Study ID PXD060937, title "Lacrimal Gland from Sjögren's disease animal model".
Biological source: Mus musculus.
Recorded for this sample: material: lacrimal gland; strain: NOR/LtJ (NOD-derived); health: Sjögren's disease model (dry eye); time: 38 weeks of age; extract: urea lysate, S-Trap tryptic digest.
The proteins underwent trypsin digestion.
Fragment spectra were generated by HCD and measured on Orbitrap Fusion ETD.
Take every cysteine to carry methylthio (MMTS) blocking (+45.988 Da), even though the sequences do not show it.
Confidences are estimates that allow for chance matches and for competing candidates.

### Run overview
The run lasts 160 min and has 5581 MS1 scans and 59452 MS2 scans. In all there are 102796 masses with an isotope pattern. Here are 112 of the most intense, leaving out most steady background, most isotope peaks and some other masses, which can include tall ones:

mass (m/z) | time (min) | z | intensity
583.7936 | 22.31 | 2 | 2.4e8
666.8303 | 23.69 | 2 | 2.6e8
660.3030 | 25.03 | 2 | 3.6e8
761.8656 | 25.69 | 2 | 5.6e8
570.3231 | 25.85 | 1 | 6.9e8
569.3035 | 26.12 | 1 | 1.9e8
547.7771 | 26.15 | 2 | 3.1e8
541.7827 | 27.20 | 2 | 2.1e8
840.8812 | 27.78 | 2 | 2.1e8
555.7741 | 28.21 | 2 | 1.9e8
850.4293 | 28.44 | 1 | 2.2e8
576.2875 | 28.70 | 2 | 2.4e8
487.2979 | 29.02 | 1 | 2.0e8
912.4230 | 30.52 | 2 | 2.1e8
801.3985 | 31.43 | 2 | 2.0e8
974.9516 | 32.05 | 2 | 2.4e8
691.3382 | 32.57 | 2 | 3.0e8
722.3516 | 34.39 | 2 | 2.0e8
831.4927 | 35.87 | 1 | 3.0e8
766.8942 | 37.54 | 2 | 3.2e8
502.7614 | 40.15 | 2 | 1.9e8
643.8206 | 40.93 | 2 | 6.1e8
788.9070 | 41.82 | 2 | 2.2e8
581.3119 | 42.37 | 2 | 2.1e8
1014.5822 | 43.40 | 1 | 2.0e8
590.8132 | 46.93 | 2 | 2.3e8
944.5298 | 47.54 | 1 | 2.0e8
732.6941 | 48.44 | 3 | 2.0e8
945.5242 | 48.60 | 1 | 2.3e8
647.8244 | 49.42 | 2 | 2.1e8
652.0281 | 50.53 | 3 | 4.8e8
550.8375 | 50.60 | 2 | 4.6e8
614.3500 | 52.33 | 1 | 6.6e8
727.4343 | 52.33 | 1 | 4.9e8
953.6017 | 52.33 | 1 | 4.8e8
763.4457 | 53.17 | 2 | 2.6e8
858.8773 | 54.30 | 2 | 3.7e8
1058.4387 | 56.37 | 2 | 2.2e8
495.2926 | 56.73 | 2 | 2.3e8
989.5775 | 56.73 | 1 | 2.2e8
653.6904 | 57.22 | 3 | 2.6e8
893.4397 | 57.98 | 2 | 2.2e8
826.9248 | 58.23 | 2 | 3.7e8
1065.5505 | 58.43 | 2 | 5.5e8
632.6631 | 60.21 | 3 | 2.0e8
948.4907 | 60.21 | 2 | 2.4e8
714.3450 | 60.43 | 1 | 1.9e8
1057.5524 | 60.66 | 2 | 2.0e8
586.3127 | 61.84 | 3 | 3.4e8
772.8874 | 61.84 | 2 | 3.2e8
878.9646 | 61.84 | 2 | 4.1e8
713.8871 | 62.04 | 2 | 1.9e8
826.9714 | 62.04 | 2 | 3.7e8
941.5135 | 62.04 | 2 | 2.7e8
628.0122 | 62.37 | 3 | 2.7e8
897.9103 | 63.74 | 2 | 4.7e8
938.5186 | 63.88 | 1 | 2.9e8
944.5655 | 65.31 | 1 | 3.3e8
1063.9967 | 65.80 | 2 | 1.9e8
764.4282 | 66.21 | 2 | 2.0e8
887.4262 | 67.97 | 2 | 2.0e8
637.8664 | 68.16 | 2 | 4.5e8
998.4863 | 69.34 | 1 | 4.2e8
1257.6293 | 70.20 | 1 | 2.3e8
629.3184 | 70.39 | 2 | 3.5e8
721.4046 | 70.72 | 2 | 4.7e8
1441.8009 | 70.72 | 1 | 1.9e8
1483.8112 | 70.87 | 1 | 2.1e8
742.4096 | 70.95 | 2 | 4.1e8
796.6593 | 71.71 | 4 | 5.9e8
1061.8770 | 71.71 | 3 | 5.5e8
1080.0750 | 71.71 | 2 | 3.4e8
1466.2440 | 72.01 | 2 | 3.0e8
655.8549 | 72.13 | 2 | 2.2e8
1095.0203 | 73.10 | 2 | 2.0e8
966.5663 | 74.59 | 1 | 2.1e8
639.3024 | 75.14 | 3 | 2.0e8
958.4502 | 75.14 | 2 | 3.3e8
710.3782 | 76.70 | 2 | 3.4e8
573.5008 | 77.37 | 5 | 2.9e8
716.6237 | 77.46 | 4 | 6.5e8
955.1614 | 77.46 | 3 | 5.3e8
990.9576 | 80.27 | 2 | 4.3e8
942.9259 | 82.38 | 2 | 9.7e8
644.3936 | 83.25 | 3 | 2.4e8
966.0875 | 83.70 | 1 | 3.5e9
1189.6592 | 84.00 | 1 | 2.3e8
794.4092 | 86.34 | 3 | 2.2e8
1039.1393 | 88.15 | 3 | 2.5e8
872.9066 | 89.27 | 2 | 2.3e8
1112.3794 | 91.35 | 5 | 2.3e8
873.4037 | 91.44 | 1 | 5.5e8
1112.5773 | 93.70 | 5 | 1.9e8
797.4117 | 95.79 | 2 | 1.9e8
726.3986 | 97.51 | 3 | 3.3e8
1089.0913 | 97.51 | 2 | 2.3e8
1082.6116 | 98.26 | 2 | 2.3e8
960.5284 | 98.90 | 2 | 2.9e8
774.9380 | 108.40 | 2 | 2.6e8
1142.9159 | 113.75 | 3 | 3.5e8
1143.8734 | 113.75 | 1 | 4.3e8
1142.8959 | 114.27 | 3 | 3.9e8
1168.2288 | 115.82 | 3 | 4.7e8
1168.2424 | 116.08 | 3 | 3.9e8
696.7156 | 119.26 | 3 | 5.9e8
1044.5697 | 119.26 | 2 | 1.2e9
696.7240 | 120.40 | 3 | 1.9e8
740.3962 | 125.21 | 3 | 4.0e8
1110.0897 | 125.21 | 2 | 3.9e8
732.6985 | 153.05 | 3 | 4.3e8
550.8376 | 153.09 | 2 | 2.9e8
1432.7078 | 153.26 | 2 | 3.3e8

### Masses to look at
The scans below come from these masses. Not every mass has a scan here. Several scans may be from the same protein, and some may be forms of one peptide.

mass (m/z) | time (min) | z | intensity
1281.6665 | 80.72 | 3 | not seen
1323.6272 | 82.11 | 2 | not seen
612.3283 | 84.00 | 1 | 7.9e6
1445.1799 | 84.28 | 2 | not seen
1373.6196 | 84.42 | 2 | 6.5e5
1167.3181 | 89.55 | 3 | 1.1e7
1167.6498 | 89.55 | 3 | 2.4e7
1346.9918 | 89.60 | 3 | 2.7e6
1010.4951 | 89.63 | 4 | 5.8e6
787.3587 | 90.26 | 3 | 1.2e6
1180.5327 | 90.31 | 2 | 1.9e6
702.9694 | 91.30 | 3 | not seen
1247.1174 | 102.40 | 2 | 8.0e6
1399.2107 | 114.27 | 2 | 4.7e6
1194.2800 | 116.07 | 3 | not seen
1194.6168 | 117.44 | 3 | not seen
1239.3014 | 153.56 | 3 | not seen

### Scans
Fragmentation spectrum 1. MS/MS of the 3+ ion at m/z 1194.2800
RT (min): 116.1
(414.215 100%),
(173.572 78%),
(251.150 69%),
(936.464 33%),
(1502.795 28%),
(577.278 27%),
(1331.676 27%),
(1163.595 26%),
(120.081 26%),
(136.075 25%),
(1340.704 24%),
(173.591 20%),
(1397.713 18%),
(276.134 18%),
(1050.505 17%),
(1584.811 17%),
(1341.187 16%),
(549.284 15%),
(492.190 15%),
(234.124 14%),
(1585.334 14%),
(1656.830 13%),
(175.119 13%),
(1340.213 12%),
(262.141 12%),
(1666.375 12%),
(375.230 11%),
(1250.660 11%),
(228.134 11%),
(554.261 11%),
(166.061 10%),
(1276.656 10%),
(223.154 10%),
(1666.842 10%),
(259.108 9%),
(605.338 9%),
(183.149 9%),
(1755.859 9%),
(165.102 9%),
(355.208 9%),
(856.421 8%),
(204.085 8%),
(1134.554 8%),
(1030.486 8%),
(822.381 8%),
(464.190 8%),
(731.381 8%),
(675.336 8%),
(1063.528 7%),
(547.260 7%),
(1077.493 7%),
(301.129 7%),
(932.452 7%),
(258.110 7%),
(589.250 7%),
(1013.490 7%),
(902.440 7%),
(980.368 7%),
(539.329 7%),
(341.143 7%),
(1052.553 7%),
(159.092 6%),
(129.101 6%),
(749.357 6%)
Assigned peaks:
| m/z | ion |
|---|---|
| 120.081 | immonium F |
| 129.101 | y1-H2O |
| 136.075 | immonium Y |
| 223.154 | a2 |
| 251.150 | b2 |
| 262.141 | y2 |
| 301.129 | int HY |
| 375.230 | y3 |
| 414.215 | b3 |
| 549.284 | a4 |
| 577.278 | b4 |
| 605.338 | y5 |
| 731.381 | y12 2+ |
| 902.440 | b7 |
| 1331.676 | y23-NH3 2+ |
| 1340.213 | y23 2+ |
| 1340.704 | y23 2+ isotope |
| 1397.713 | y24 2+ |
| 1502.795 | y26 2+ |
| 1656.830 | y28-H2O 2+ |
Best candidate: LHYYPLN[Deamidated]GVLTAEYLLEEFRPDLIDMVLDK (0.85)
Source protein: Insulin-degrading enzyme (Ide, Q9JHR7)

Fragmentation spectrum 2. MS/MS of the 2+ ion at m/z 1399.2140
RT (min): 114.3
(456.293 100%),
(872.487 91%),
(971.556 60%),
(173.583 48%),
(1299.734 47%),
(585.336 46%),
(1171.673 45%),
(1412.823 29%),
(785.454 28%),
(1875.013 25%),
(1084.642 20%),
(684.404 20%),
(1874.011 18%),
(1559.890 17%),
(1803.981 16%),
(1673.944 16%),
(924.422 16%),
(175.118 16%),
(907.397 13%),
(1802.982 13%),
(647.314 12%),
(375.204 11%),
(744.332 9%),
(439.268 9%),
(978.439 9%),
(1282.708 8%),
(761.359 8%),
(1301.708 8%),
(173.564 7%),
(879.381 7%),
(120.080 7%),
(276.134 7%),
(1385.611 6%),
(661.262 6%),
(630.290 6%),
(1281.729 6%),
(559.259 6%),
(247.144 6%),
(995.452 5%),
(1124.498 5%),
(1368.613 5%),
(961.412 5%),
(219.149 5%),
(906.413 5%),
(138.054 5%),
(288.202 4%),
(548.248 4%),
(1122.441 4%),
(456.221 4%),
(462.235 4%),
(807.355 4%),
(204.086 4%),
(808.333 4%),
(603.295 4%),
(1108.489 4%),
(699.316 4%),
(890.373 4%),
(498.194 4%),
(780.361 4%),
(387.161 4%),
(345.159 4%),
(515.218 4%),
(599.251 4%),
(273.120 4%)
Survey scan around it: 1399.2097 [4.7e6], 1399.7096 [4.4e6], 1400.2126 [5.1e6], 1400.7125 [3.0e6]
Assigned peaks:
| m/z | ion |
|---|---|
| 120.080 | immonium F |
| 175.118 | y1 |
| 219.149 | a2 |
| 247.144 | b2 |
| 273.120 | int SNA |
| 276.134 | int FQ |
| 288.202 | y2 |
| 375.204 | b3 |
| 387.161 | int SNAN |
| 439.268 | y4-NH3 |
| 456.293 | y4 |
| 462.235 | b4 |
| 559.259 | b5-NH3 |
| 585.336 | y5 |
| 630.290 | b6-NH3 |
| 647.314 | b6 |
| 684.404 | y6 |
| 744.332 | b7-NH3 |
| 761.359 | b7 |
| 785.454 | y7 |
| 872.487 | y8 |
| 906.413 | b8-H2O |
| 907.397 | b8-NH3 |
| 924.422 | b8 |
| 971.556 | y9 |
| 978.439 | b9-NH3 |
| 995.452 | b9 |
| 1084.642 | y10 |
| 1124.498 | b10 |
| 1171.673 | y11 |
| 1281.729 | y12-H2O |
| 1282.708 | y12-NH3 |
| 1299.734 | y12 |
| 1385.611 | b12 |
| 1412.823 | y13 |
| 1559.890 | y14 |
| 1673.944 | y15 |
| 1802.982 | y16 |
| 1803.981 | y16 isotope |
| 1874.011 | y17 |
| 1875.013 | y17 isotope |
Best candidate: VFQSNANYAENFIQSIVSTVEPALR (0.99)
Source protein: Phosphoglucomutase-1 (Pgm1, Q9D0F9)

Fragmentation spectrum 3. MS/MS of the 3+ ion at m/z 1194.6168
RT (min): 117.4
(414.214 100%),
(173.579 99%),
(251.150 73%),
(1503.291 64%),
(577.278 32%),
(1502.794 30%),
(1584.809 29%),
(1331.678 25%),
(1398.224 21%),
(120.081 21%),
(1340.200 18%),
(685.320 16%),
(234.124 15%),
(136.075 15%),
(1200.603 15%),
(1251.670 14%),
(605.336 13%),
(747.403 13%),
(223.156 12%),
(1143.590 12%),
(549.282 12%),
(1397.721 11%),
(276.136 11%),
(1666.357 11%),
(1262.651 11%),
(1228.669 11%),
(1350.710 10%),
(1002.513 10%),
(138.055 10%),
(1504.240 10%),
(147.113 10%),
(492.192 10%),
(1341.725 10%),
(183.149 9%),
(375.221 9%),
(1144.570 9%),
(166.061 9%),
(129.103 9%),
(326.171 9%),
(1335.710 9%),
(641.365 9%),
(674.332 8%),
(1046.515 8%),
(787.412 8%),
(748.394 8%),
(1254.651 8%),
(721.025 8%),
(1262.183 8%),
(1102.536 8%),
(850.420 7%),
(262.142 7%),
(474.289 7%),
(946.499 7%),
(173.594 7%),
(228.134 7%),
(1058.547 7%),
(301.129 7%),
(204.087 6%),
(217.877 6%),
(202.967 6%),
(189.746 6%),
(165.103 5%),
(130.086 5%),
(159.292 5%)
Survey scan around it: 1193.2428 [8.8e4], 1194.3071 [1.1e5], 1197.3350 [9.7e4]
Assigned peaks:
| m/z | ion |
|---|---|
| 120.081 | immonium F |
| 129.103 | y1-H2O |
| 130.086 | y1-NH3 |
| 136.075 | immonium Y |
| 147.113 | y1 |
| 223.156 | a2 |
| 251.150 | b2 |
| 262.142 | y2 |
| 301.129 | int HY |
| 326.171 | int PLN[Deamidated] |
| 375.221 | y3 |
| 414.214 | b3 |
| 474.289 | y4 |
| 549.282 | a4 |
| 577.278 | b4 |
| 605.336 | y5 |
| 674.332 | b5 |
| 685.320 | int PDLIDM |
| 787.412 | b6 |
| 1058.547 | b9 |
| 1254.651 | b11-H2O |
| 1331.678 | y23-NH3 2+ |
| 1340.200 | y23 2+ |
| 1397.721 | y24 2+ |
| 1398.224 | y24 2+ isotope |
| 1502.794 | y26 2+ |
| 1503.291 | y26 2+ isotope |
Best candidate: LHYYPLN[Deamidated]GVLTAEYLLEEFRPDLIDMVLDK as its M+1 isotope (0.90)
Source protein: Insulin-degrading enzyme (Ide, Q9JHR7)

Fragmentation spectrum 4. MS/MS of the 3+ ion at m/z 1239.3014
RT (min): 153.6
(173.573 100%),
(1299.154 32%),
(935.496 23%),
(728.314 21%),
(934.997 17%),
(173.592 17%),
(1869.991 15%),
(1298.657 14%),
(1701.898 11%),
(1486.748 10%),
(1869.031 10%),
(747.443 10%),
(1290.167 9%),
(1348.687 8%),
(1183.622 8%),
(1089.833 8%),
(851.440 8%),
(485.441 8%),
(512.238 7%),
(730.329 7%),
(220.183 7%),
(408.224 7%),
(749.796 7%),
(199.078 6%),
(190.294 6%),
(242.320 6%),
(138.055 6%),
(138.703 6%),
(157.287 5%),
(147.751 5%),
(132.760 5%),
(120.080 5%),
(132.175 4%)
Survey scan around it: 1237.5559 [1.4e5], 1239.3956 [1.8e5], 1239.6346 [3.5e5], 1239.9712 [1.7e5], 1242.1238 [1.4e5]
Assigned peaks: -
Best candidate: none found

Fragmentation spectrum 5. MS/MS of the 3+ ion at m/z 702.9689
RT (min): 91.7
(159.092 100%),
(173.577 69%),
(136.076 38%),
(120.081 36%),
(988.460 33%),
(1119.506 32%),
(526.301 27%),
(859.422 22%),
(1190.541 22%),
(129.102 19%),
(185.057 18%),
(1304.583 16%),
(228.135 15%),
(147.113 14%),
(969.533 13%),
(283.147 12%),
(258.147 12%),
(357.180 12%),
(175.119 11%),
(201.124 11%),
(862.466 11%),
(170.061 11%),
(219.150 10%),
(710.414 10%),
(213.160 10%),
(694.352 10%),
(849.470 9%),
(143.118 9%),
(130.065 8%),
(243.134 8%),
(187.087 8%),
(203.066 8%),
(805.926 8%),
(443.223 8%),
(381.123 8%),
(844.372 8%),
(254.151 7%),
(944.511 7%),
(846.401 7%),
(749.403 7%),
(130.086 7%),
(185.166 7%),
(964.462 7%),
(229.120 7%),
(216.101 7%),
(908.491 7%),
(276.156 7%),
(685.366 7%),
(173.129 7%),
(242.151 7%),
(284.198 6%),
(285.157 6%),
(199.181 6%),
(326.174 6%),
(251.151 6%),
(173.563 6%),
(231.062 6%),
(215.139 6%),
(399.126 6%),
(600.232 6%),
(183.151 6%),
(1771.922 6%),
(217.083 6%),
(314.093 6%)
Assigned peaks:
| m/z | ion |
|---|---|
| 129.102 | y1-H2O |
| 130.086 | y1-NH3 |
| 147.113 | y1 |
| 159.092 | immonium W |
| 203.066 | a2 |
| 231.062 | b2 |
| 258.147 | y2-H2O |
| 276.156 | y2 |
| 285.157 | int GLN |
| 526.301 | y4 |
| 859.422 | y7 |
| 988.460 | y8 |
| 1119.506 | y9 |
| 1190.541 | y10 |
| 1304.583 | y11 |
Best candidate: DDWESGLNAMECALHLEK (0.99)
Source protein: Ferritin heavy chain (Fth1, P09528)

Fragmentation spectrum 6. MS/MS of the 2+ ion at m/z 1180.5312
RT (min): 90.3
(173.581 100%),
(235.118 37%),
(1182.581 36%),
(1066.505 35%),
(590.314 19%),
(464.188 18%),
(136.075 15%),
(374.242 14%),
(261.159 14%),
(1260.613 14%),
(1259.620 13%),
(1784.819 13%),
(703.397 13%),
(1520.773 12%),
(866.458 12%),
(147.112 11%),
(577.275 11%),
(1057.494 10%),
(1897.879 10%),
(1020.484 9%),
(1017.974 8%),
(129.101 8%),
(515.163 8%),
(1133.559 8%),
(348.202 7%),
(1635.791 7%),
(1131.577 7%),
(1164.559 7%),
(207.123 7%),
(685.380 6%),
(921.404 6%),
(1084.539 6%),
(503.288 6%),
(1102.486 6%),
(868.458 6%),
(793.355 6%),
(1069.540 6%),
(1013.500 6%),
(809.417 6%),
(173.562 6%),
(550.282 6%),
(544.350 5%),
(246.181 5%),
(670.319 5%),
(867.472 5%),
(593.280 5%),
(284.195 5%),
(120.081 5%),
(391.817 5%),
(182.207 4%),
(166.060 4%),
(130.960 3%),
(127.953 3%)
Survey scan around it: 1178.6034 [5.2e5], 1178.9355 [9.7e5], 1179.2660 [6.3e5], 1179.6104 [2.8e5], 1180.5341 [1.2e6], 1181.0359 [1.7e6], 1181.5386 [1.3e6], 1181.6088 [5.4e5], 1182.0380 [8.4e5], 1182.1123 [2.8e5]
Assigned peaks:
| m/z | ion |
|---|---|
| 120.081 | immonium F |
| 129.101 | y1-H2O |
| 136.075 | immonium Y |
| 147.112 | y1 |
| 246.181 | y2 |
| 348.202 | int PHL |
| 374.242 | y3 |
| 464.188 | b4 |
| 503.288 | y4 |
| 577.275 | b5 |
| 590.314 | y5 |
| 685.380 | y6-H2O |
| 703.397 | y6 |
| 866.458 | y7 |
| 1057.494 | y17-NH3 2+ |
| 1259.620 | y10 |
| 1260.613 | y10 isotope |
Best candidate: NDPHLCDFIETYYLSEQVK (0.99)
Source protein: Ferritin heavy chain (Fth1, P09528)

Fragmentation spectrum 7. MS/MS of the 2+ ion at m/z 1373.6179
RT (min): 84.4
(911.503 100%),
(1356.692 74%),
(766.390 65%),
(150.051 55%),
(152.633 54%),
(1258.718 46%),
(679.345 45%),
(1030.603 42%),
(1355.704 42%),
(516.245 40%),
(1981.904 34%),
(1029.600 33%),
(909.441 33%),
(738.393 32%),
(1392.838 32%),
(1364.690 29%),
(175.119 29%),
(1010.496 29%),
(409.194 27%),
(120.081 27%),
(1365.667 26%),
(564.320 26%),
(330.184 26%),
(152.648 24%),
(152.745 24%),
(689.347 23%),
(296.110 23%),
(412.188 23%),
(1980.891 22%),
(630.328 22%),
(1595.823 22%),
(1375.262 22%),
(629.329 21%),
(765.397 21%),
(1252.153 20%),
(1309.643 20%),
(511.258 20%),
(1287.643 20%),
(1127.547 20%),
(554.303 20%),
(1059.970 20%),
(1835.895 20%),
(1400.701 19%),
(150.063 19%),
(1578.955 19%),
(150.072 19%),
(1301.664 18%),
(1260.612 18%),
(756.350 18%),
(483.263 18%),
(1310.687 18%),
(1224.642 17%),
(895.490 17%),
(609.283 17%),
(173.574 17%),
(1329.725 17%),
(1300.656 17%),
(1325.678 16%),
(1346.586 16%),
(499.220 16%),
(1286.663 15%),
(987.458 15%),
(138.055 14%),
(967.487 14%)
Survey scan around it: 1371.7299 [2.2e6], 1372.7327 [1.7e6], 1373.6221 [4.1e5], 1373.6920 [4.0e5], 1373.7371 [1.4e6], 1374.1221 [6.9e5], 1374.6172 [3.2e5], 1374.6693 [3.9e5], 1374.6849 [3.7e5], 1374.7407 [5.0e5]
Assigned peaks:
| m/z | ion |
|---|---|
| 120.081 | immonium F |
| 296.110 | y2 |
| 409.194 | y3 |
| 499.220 | b6-NH3 |
| 516.245 | b6 |
| 609.283 | y5 |
| 629.329 | b7 |
| 738.393 | a8 |
| 756.350 | y6 |
| 766.390 | b8 |
| 987.458 | b19-NH3 2+ |
| 1287.643 | b13 |
| 1400.701 | b14 |
| 1980.891 | y17 |
| 1981.904 | y17 isotope |
Best candidate: SSAAQAIHPGYGFLSENMEFAELCK (0.90)
Source protein: Methylcrotonoyl-CoA carboxylase subunit alpha, mitochondrial (Mccc1, Q99MR8)

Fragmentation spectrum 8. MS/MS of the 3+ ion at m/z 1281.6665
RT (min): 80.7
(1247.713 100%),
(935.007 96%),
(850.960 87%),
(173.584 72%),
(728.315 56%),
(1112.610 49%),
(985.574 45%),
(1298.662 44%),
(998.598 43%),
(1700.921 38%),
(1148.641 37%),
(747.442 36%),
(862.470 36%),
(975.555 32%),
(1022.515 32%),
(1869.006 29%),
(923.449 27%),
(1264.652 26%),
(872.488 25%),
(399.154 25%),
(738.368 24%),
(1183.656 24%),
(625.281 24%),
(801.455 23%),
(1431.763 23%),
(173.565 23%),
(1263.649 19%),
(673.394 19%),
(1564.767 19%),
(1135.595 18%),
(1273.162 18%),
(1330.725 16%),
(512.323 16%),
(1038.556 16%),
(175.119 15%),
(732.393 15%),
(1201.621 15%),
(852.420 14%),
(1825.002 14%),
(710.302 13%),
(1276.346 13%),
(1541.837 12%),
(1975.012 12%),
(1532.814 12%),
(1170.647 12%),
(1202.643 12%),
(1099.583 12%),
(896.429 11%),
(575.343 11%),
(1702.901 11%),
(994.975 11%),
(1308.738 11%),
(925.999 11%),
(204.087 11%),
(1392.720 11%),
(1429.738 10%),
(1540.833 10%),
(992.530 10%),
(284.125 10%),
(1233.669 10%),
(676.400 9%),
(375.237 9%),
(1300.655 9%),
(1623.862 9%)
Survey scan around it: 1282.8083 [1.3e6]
Assigned peaks:
| m/z | ion |
|---|---|
| 175.119 | y1 |
| 284.125 | int PAD |
| 375.237 | y3 |
| 399.154 | int PADD |
| 673.394 | b7 |
| 676.400 | y6 |
| 747.442 | y7 |
| 801.455 | b8 |
| 850.960 | y16 2+ |
| 862.470 | y8 |
| 872.488 | b9 |
| 925.999 | y18-H2O 2+ |
| 935.007 | y18 2+ |
| 975.555 | y9 |
| 985.574 | b10 |
| 992.530 | y19 2+ |
| 1099.583 | y21 2+ |
| 1112.610 | y10 |
| 1148.641 | b11 |
| 1183.656 | y11 |
| 1247.713 | b12 |
| 1298.662 | y25 2+ |
| 1330.725 | y12 |
| 1429.738 | y27 2+ |
| 1431.763 | y13 |
| 1532.814 | y14 |
| 1700.921 | y16 |
| 1869.006 | y18 |
| 1975.012 | b19 |
Best candidate: KGSITSVQAIYVPADDLTDPAPATTFAHLDATTVLSR (0.99)
Source protein: ATP synthase F(1) complex catalytic subunit beta, mitochondrial (Atp5f1b, P56480)

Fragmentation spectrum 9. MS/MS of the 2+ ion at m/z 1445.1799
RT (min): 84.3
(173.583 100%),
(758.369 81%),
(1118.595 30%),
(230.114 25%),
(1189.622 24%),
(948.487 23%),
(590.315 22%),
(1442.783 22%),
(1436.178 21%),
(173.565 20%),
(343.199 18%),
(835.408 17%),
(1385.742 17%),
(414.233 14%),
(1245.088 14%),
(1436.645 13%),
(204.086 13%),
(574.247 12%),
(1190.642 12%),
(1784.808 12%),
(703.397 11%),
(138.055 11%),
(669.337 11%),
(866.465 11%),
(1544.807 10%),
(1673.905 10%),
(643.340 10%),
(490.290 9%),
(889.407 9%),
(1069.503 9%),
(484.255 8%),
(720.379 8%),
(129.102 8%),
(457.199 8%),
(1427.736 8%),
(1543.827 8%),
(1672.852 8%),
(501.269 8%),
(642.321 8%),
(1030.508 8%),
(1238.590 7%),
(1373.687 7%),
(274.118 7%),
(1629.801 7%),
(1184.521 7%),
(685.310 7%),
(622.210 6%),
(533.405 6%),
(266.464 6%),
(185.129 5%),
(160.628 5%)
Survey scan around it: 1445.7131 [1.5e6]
Assigned peaks:
| m/z | ion |
|---|---|
| 129.102 | y1-H2O |
| 185.129 | b2 |
| 590.315 | y5 |
| 643.340 | b6 |
| 703.397 | y6 |
| 758.369 | b7 |
| 866.465 | y7 |
| 1436.178 | precursor-NH3 2+ |
Best candidate: LATDKNDPHLCDFIETYYLSEQVK as its M+1 isotope (0.90)
Source protein: Ferritin heavy chain (Fth1, P09528)

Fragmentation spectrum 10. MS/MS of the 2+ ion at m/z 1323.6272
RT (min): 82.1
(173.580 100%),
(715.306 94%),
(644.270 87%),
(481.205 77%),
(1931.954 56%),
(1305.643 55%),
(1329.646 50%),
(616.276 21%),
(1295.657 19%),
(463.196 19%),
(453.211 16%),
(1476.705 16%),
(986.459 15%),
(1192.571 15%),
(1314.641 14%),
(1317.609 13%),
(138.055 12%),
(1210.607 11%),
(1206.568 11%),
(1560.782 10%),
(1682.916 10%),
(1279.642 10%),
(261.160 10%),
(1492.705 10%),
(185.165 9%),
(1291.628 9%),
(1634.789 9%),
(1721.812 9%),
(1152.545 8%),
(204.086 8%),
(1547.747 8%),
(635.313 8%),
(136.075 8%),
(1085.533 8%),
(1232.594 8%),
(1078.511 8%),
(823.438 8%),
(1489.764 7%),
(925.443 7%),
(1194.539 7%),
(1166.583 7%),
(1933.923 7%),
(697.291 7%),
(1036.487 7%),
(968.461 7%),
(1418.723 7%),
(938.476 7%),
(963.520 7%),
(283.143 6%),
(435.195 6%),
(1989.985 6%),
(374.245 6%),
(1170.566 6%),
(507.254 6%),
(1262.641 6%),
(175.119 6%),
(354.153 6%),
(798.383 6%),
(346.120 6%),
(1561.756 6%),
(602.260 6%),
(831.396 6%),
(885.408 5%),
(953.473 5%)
Assigned peaks:
| m/z | ion |
|---|---|
| 136.075 | immonium Y |
| 175.119 | y1 |
| 453.211 | a4 |
| 463.196 | b4-H2O |
| 481.205 | b4 |
| 507.254 | y5 |
| 616.276 | a5 |
| 635.313 | y6 |
| 644.270 | b5 |
| 697.291 | b6-H2O |
| 715.306 | b6 |
| 798.383 | y7 |
| 885.408 | y8 |
| 925.443 | b8 |
| 986.459 | y9 |
| 1085.533 | y10 |
| 1152.545 | b11-H2O |
| 1232.594 | y11 |
| 1317.609 | b12 |
| 1329.646 | y12 |
| 1476.705 | y13 |
| 1547.747 | y14 |
| 1634.789 | y15 |
| 1721.812 | y16 |
| 1931.954 | y18 |
Best candidate: [Acetyl]-AETHYAPLSSAFPFVTSYQTGSSR (0.99)
Source protein: Immunity-related GTPase family M protein 1 (Irgm1, Q60766)

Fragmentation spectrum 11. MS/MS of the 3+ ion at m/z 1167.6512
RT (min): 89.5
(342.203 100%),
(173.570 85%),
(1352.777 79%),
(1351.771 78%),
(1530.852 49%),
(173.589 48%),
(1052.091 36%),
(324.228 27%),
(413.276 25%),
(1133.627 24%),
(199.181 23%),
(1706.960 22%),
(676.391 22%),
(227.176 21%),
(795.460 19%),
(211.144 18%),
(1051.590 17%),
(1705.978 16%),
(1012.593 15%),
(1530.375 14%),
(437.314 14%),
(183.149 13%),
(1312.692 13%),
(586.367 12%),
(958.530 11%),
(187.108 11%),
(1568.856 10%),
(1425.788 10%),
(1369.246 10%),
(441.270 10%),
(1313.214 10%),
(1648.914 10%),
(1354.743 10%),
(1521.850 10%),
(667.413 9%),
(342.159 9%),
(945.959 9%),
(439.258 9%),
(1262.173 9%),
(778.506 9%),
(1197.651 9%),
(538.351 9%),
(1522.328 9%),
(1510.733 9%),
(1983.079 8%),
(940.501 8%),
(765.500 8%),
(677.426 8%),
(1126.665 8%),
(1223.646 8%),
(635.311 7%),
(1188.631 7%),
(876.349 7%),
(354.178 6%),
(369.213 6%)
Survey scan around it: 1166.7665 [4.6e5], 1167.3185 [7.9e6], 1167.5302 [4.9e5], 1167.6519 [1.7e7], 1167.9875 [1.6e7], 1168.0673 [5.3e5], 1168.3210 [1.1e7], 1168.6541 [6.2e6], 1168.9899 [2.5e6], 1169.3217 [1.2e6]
Assigned peaks:
| m/z | ion |
|---|---|
| 183.149 | int PI-CO |
| 187.108 | int VS |
| 199.181 | a2 |
| 211.144 | int PI |
| 227.176 | b2 |
| 324.228 | int PIL |
| 342.203 | b3 |
| 369.213 | int LGPT |
| 413.276 | a4 |
| 437.314 | int PILL |
| 439.258 | int VPEL |
| 441.270 | b4 |
| 586.367 | y5 |
| 676.391 | y13 2+ |
| 1012.593 | y10 |
| 1051.590 | y21 2+ |
| 1052.091 | y21 2+ isotope |
| 1188.631 | y23-H2O 2+ |
| 1197.651 | y23 2+ |
| 1262.173 | y24 2+ |
| 1312.692 | y25 2+ |
| 1351.771 | y13 |
| 1352.777 | y13 isotope |
| 1369.246 | y26 2+ |
| 1425.788 | y27 2+ |
| 1521.850 | y29-H2O 2+ |
| 1522.328 | y29-NH3 2+ |
| 1530.852 | y29 2+ |
| 1648.914 | y16 |
| 1705.978 | y17 |
Best candidate: LLDVPILLTEQ[Deamidated]YPEGLGPTVPELGAQGIRPVSK (0.50)
Source protein: Isoc2a protein (Isoc2a, B2RY90), if the peptide is right

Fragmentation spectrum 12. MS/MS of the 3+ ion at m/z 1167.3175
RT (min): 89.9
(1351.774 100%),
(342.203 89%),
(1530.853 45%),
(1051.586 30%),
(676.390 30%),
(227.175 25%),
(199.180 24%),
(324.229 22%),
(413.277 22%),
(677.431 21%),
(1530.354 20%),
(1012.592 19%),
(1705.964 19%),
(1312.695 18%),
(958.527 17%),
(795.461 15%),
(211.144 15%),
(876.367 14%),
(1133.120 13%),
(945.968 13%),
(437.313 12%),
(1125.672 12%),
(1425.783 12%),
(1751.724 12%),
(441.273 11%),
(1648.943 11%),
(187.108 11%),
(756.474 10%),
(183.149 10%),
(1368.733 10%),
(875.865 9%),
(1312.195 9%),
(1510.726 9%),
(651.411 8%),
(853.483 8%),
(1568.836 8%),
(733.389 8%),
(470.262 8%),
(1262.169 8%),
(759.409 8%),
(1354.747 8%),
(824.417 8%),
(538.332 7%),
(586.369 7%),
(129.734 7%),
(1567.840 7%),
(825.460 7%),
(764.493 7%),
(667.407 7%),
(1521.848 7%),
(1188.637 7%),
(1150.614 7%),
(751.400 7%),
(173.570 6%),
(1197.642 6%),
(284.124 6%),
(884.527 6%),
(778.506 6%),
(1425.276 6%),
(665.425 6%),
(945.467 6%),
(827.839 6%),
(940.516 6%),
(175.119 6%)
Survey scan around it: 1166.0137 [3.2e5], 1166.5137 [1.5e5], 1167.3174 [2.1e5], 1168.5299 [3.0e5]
Assigned peaks:
| m/z | ion |
|---|---|
| 183.149 | int PI-CO |
| 187.108 | int VS |
| 199.180 | a2 |
| 211.144 | int PI |
| 227.175 | b2 |
| 284.124 | int PEG |
| 324.229 | int PIL |
| 342.203 | b3 |
| 413.277 | a4 |
| 437.313 | int PILL |
| 441.273 | b4 |
| 586.369 | y5 |
| 651.411 | b6 |
| 667.407 | int PILLTE |
| 676.390 | y13 2+ |
| 756.474 | y7 |
| 764.493 | b7 |
| 853.483 | y17 2+ |
| 884.527 | y8 |
| 1012.592 | y10 |
| 1051.586 | y21 2+ |
| 1125.672 | y11 |
| 1133.120 | y22 2+ |
| 1188.637 | y23-NH3 2+ |
| 1312.195 | y25 2+ |
| 1312.695 | y25 2+ isotope |
| 1351.774 | y13 |
| 1368.733 | y26 2+ |
| 1425.276 | y27 2+ |
| 1425.783 | y27 2+ isotope |
| 1530.354 | y29 2+ |
| 1530.853 | y29 2+ isotope |
| 1648.943 | y16 |
| 1705.964 | y17 |
Best candidate: LLDVPILLTEQYPEGLGPTVPELGAQGIRPVSK (0.99)
Source protein: Isoc2a protein (Isoc2a, B2RY90)

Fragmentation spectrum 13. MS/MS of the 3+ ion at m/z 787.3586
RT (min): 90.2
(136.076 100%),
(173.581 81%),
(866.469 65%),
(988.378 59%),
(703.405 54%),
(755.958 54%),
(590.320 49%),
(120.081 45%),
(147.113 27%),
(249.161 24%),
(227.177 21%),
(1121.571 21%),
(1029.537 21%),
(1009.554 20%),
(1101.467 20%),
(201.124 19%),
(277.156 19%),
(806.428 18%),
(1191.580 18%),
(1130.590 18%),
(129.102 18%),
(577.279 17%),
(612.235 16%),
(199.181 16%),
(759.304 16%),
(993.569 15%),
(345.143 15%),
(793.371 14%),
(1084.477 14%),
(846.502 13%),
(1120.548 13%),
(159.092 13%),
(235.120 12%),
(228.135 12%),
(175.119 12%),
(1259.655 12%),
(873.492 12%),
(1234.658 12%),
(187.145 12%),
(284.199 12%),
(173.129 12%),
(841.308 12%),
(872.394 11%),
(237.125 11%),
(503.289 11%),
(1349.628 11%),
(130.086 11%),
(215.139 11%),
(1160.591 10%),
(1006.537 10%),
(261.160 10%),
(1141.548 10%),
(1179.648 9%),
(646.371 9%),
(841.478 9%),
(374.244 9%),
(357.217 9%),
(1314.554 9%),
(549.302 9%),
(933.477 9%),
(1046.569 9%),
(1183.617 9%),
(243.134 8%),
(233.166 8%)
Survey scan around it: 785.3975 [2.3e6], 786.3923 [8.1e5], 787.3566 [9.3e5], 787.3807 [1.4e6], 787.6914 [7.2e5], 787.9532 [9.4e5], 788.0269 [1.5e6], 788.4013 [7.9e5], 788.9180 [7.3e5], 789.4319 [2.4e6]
Same neutral mass as scan 6, in a different charge state and at about the same time. The peaks in common include that scan's b5, y1, y3, y4, y5, y6 and y7.
Assigned peaks:
| m/z | ion |
|---|---|
| 120.081 | immonium F |
| 129.102 | y1-H2O |
| 130.086 | y1-NH3 |
| 136.076 | immonium Y |
| 147.113 | y1 |
| 173.129 | int LS-CO |
| 201.124 | int LS |
| 228.135 | int QV |
| 233.166 | int FI-CO |
| 235.120 | int PH |
| 249.161 | int YL-CO |
| 261.160 | int FI |
| 277.156 | int YL |
| 345.143 | int SEQ |
| 357.217 | y3-NH3 |
| 374.244 | y3 |
| 503.289 | y4 |
| 577.279 | b5 |
| 590.320 | y5 |
| 612.235 | int PHLCD |
| 703.405 | y6 |
| 759.304 | int PHLCDF |
| 841.308 | b7 |
| 866.469 | y7 |
| 988.378 | b8 |
| 1029.537 | y8 |
| 1101.467 | b9 |
| 1130.590 | y9 |
Best candidate: NDPHLCDFIETYYLSEQVK (0.99)
Source protein: Ferritin heavy chain (Fth1, P09528)

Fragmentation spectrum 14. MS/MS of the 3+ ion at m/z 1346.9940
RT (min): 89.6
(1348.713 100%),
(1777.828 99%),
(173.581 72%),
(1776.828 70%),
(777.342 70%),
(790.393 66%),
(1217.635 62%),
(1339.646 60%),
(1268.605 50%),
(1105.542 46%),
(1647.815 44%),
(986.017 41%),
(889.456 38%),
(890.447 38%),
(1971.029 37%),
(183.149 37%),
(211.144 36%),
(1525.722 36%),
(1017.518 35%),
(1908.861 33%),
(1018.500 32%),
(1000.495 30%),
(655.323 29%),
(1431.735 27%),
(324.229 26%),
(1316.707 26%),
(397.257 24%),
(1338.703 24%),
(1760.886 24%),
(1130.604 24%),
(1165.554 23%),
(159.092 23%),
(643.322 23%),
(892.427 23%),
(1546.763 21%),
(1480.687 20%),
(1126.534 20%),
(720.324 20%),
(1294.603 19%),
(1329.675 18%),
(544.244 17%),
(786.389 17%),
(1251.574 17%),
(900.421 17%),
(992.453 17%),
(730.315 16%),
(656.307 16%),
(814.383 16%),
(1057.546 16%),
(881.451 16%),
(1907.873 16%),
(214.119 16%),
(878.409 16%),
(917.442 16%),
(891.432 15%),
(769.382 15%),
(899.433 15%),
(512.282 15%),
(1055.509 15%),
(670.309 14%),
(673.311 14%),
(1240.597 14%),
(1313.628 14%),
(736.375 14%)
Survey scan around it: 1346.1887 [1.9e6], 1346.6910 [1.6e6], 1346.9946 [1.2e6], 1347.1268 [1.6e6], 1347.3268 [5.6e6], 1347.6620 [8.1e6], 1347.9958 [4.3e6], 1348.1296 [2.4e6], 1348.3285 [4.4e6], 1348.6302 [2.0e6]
Assigned peaks:
| m/z | ion |
|---|---|
| 159.092 | immonium W |
| 183.149 | int PI-CO |
| 211.144 | int PI |
| 214.119 | b2 |
| 324.229 | int PIL |
| 397.257 | y3 |
| 512.282 | y4 |
| 643.322 | y5 |
| 790.393 | y6 |
| 878.409 | b8 |
| 889.456 | y7 |
| 986.017 | y17 2+ |
| 992.453 | b9 |
| 1000.495 | y8-NH3 |
| 1017.518 | y8 |
| 1105.542 | b10 |
| 1130.604 | y9 |
| 1217.635 | y10 |
| 1251.574 | b11-NH3 |
| 1268.605 | b11 |
| 1316.707 | y11 |
| 1339.646 | b12 |
| 1431.735 | y12 |
| 1525.722 | b13 |
| 1546.763 | y13 |
| 1647.815 | y14 |
| 1760.886 | y15 |
| 1971.029 | y17 |
Best candidate: VNPSQTHNNLYAWGQETGAPILTDDVSLQVFMDHLK (0.99)
Source protein: Protein transport protein Sec23B (Sec23b, Q9D662)

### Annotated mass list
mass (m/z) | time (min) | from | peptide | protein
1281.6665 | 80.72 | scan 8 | KGSITSVQAIYVPADDLTDPAPATTFAHLDATTVLSR | Atp5f1b
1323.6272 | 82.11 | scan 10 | [Acetyl]-AETHYAPLSSAFPFVTSYQTGSSR | Irgm1
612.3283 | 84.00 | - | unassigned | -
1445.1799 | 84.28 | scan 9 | LATDKNDPHLCDFIETYYLSEQVK as its M+1 isotope | Fth1
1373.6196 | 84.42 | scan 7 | SSAAQAIHPGYGFLSENMEFAELCK | Mccc1
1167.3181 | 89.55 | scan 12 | LLDVPILLTEQYPEGLGPTVPELGAQGIRPVSK | Isoc2a
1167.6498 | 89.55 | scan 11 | LLDVPILLTEQ[Deamidated]YPEGLGPTVPELGAQGIRPVSK (uncertain) | Isoc2a, if the peptide is right
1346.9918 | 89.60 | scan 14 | VNPSQTHNNLYAWGQETGAPILTDDVSLQVFMDHLK | Sec23b
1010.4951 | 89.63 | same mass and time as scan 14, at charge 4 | VNPSQTHNNLYAWGQETGAPILTDDVSLQVFMDHLK | Sec23b
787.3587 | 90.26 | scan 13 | NDPHLCDFIETYYLSEQVK | Fth1
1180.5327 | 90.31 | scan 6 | NDPHLCDFIETYYLSEQVK | Fth1
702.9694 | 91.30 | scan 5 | DDWESGLNAMECALHLEK | Fth1
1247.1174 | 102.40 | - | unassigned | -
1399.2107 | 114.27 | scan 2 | VFQSNANYAENFIQSIVSTVEPALR | Pgm1
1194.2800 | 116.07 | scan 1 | LHYYPLN[Deamidated]GVLTAEYLLEEFRPDLIDMVLDK | Ide
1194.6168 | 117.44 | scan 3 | LHYYPLN[Deamidated]GVLTAEYLLEEFRPDLIDMVLDK as its M+1 isotope | Ide
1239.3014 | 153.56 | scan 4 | unassigned | -

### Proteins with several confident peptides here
- Scans 5, 6, 9 and 13: 3 peptides of Ferritin heavy chain (Fth1, P09528). These scans cover residues 92-109 and 121-144 of its 182 residues.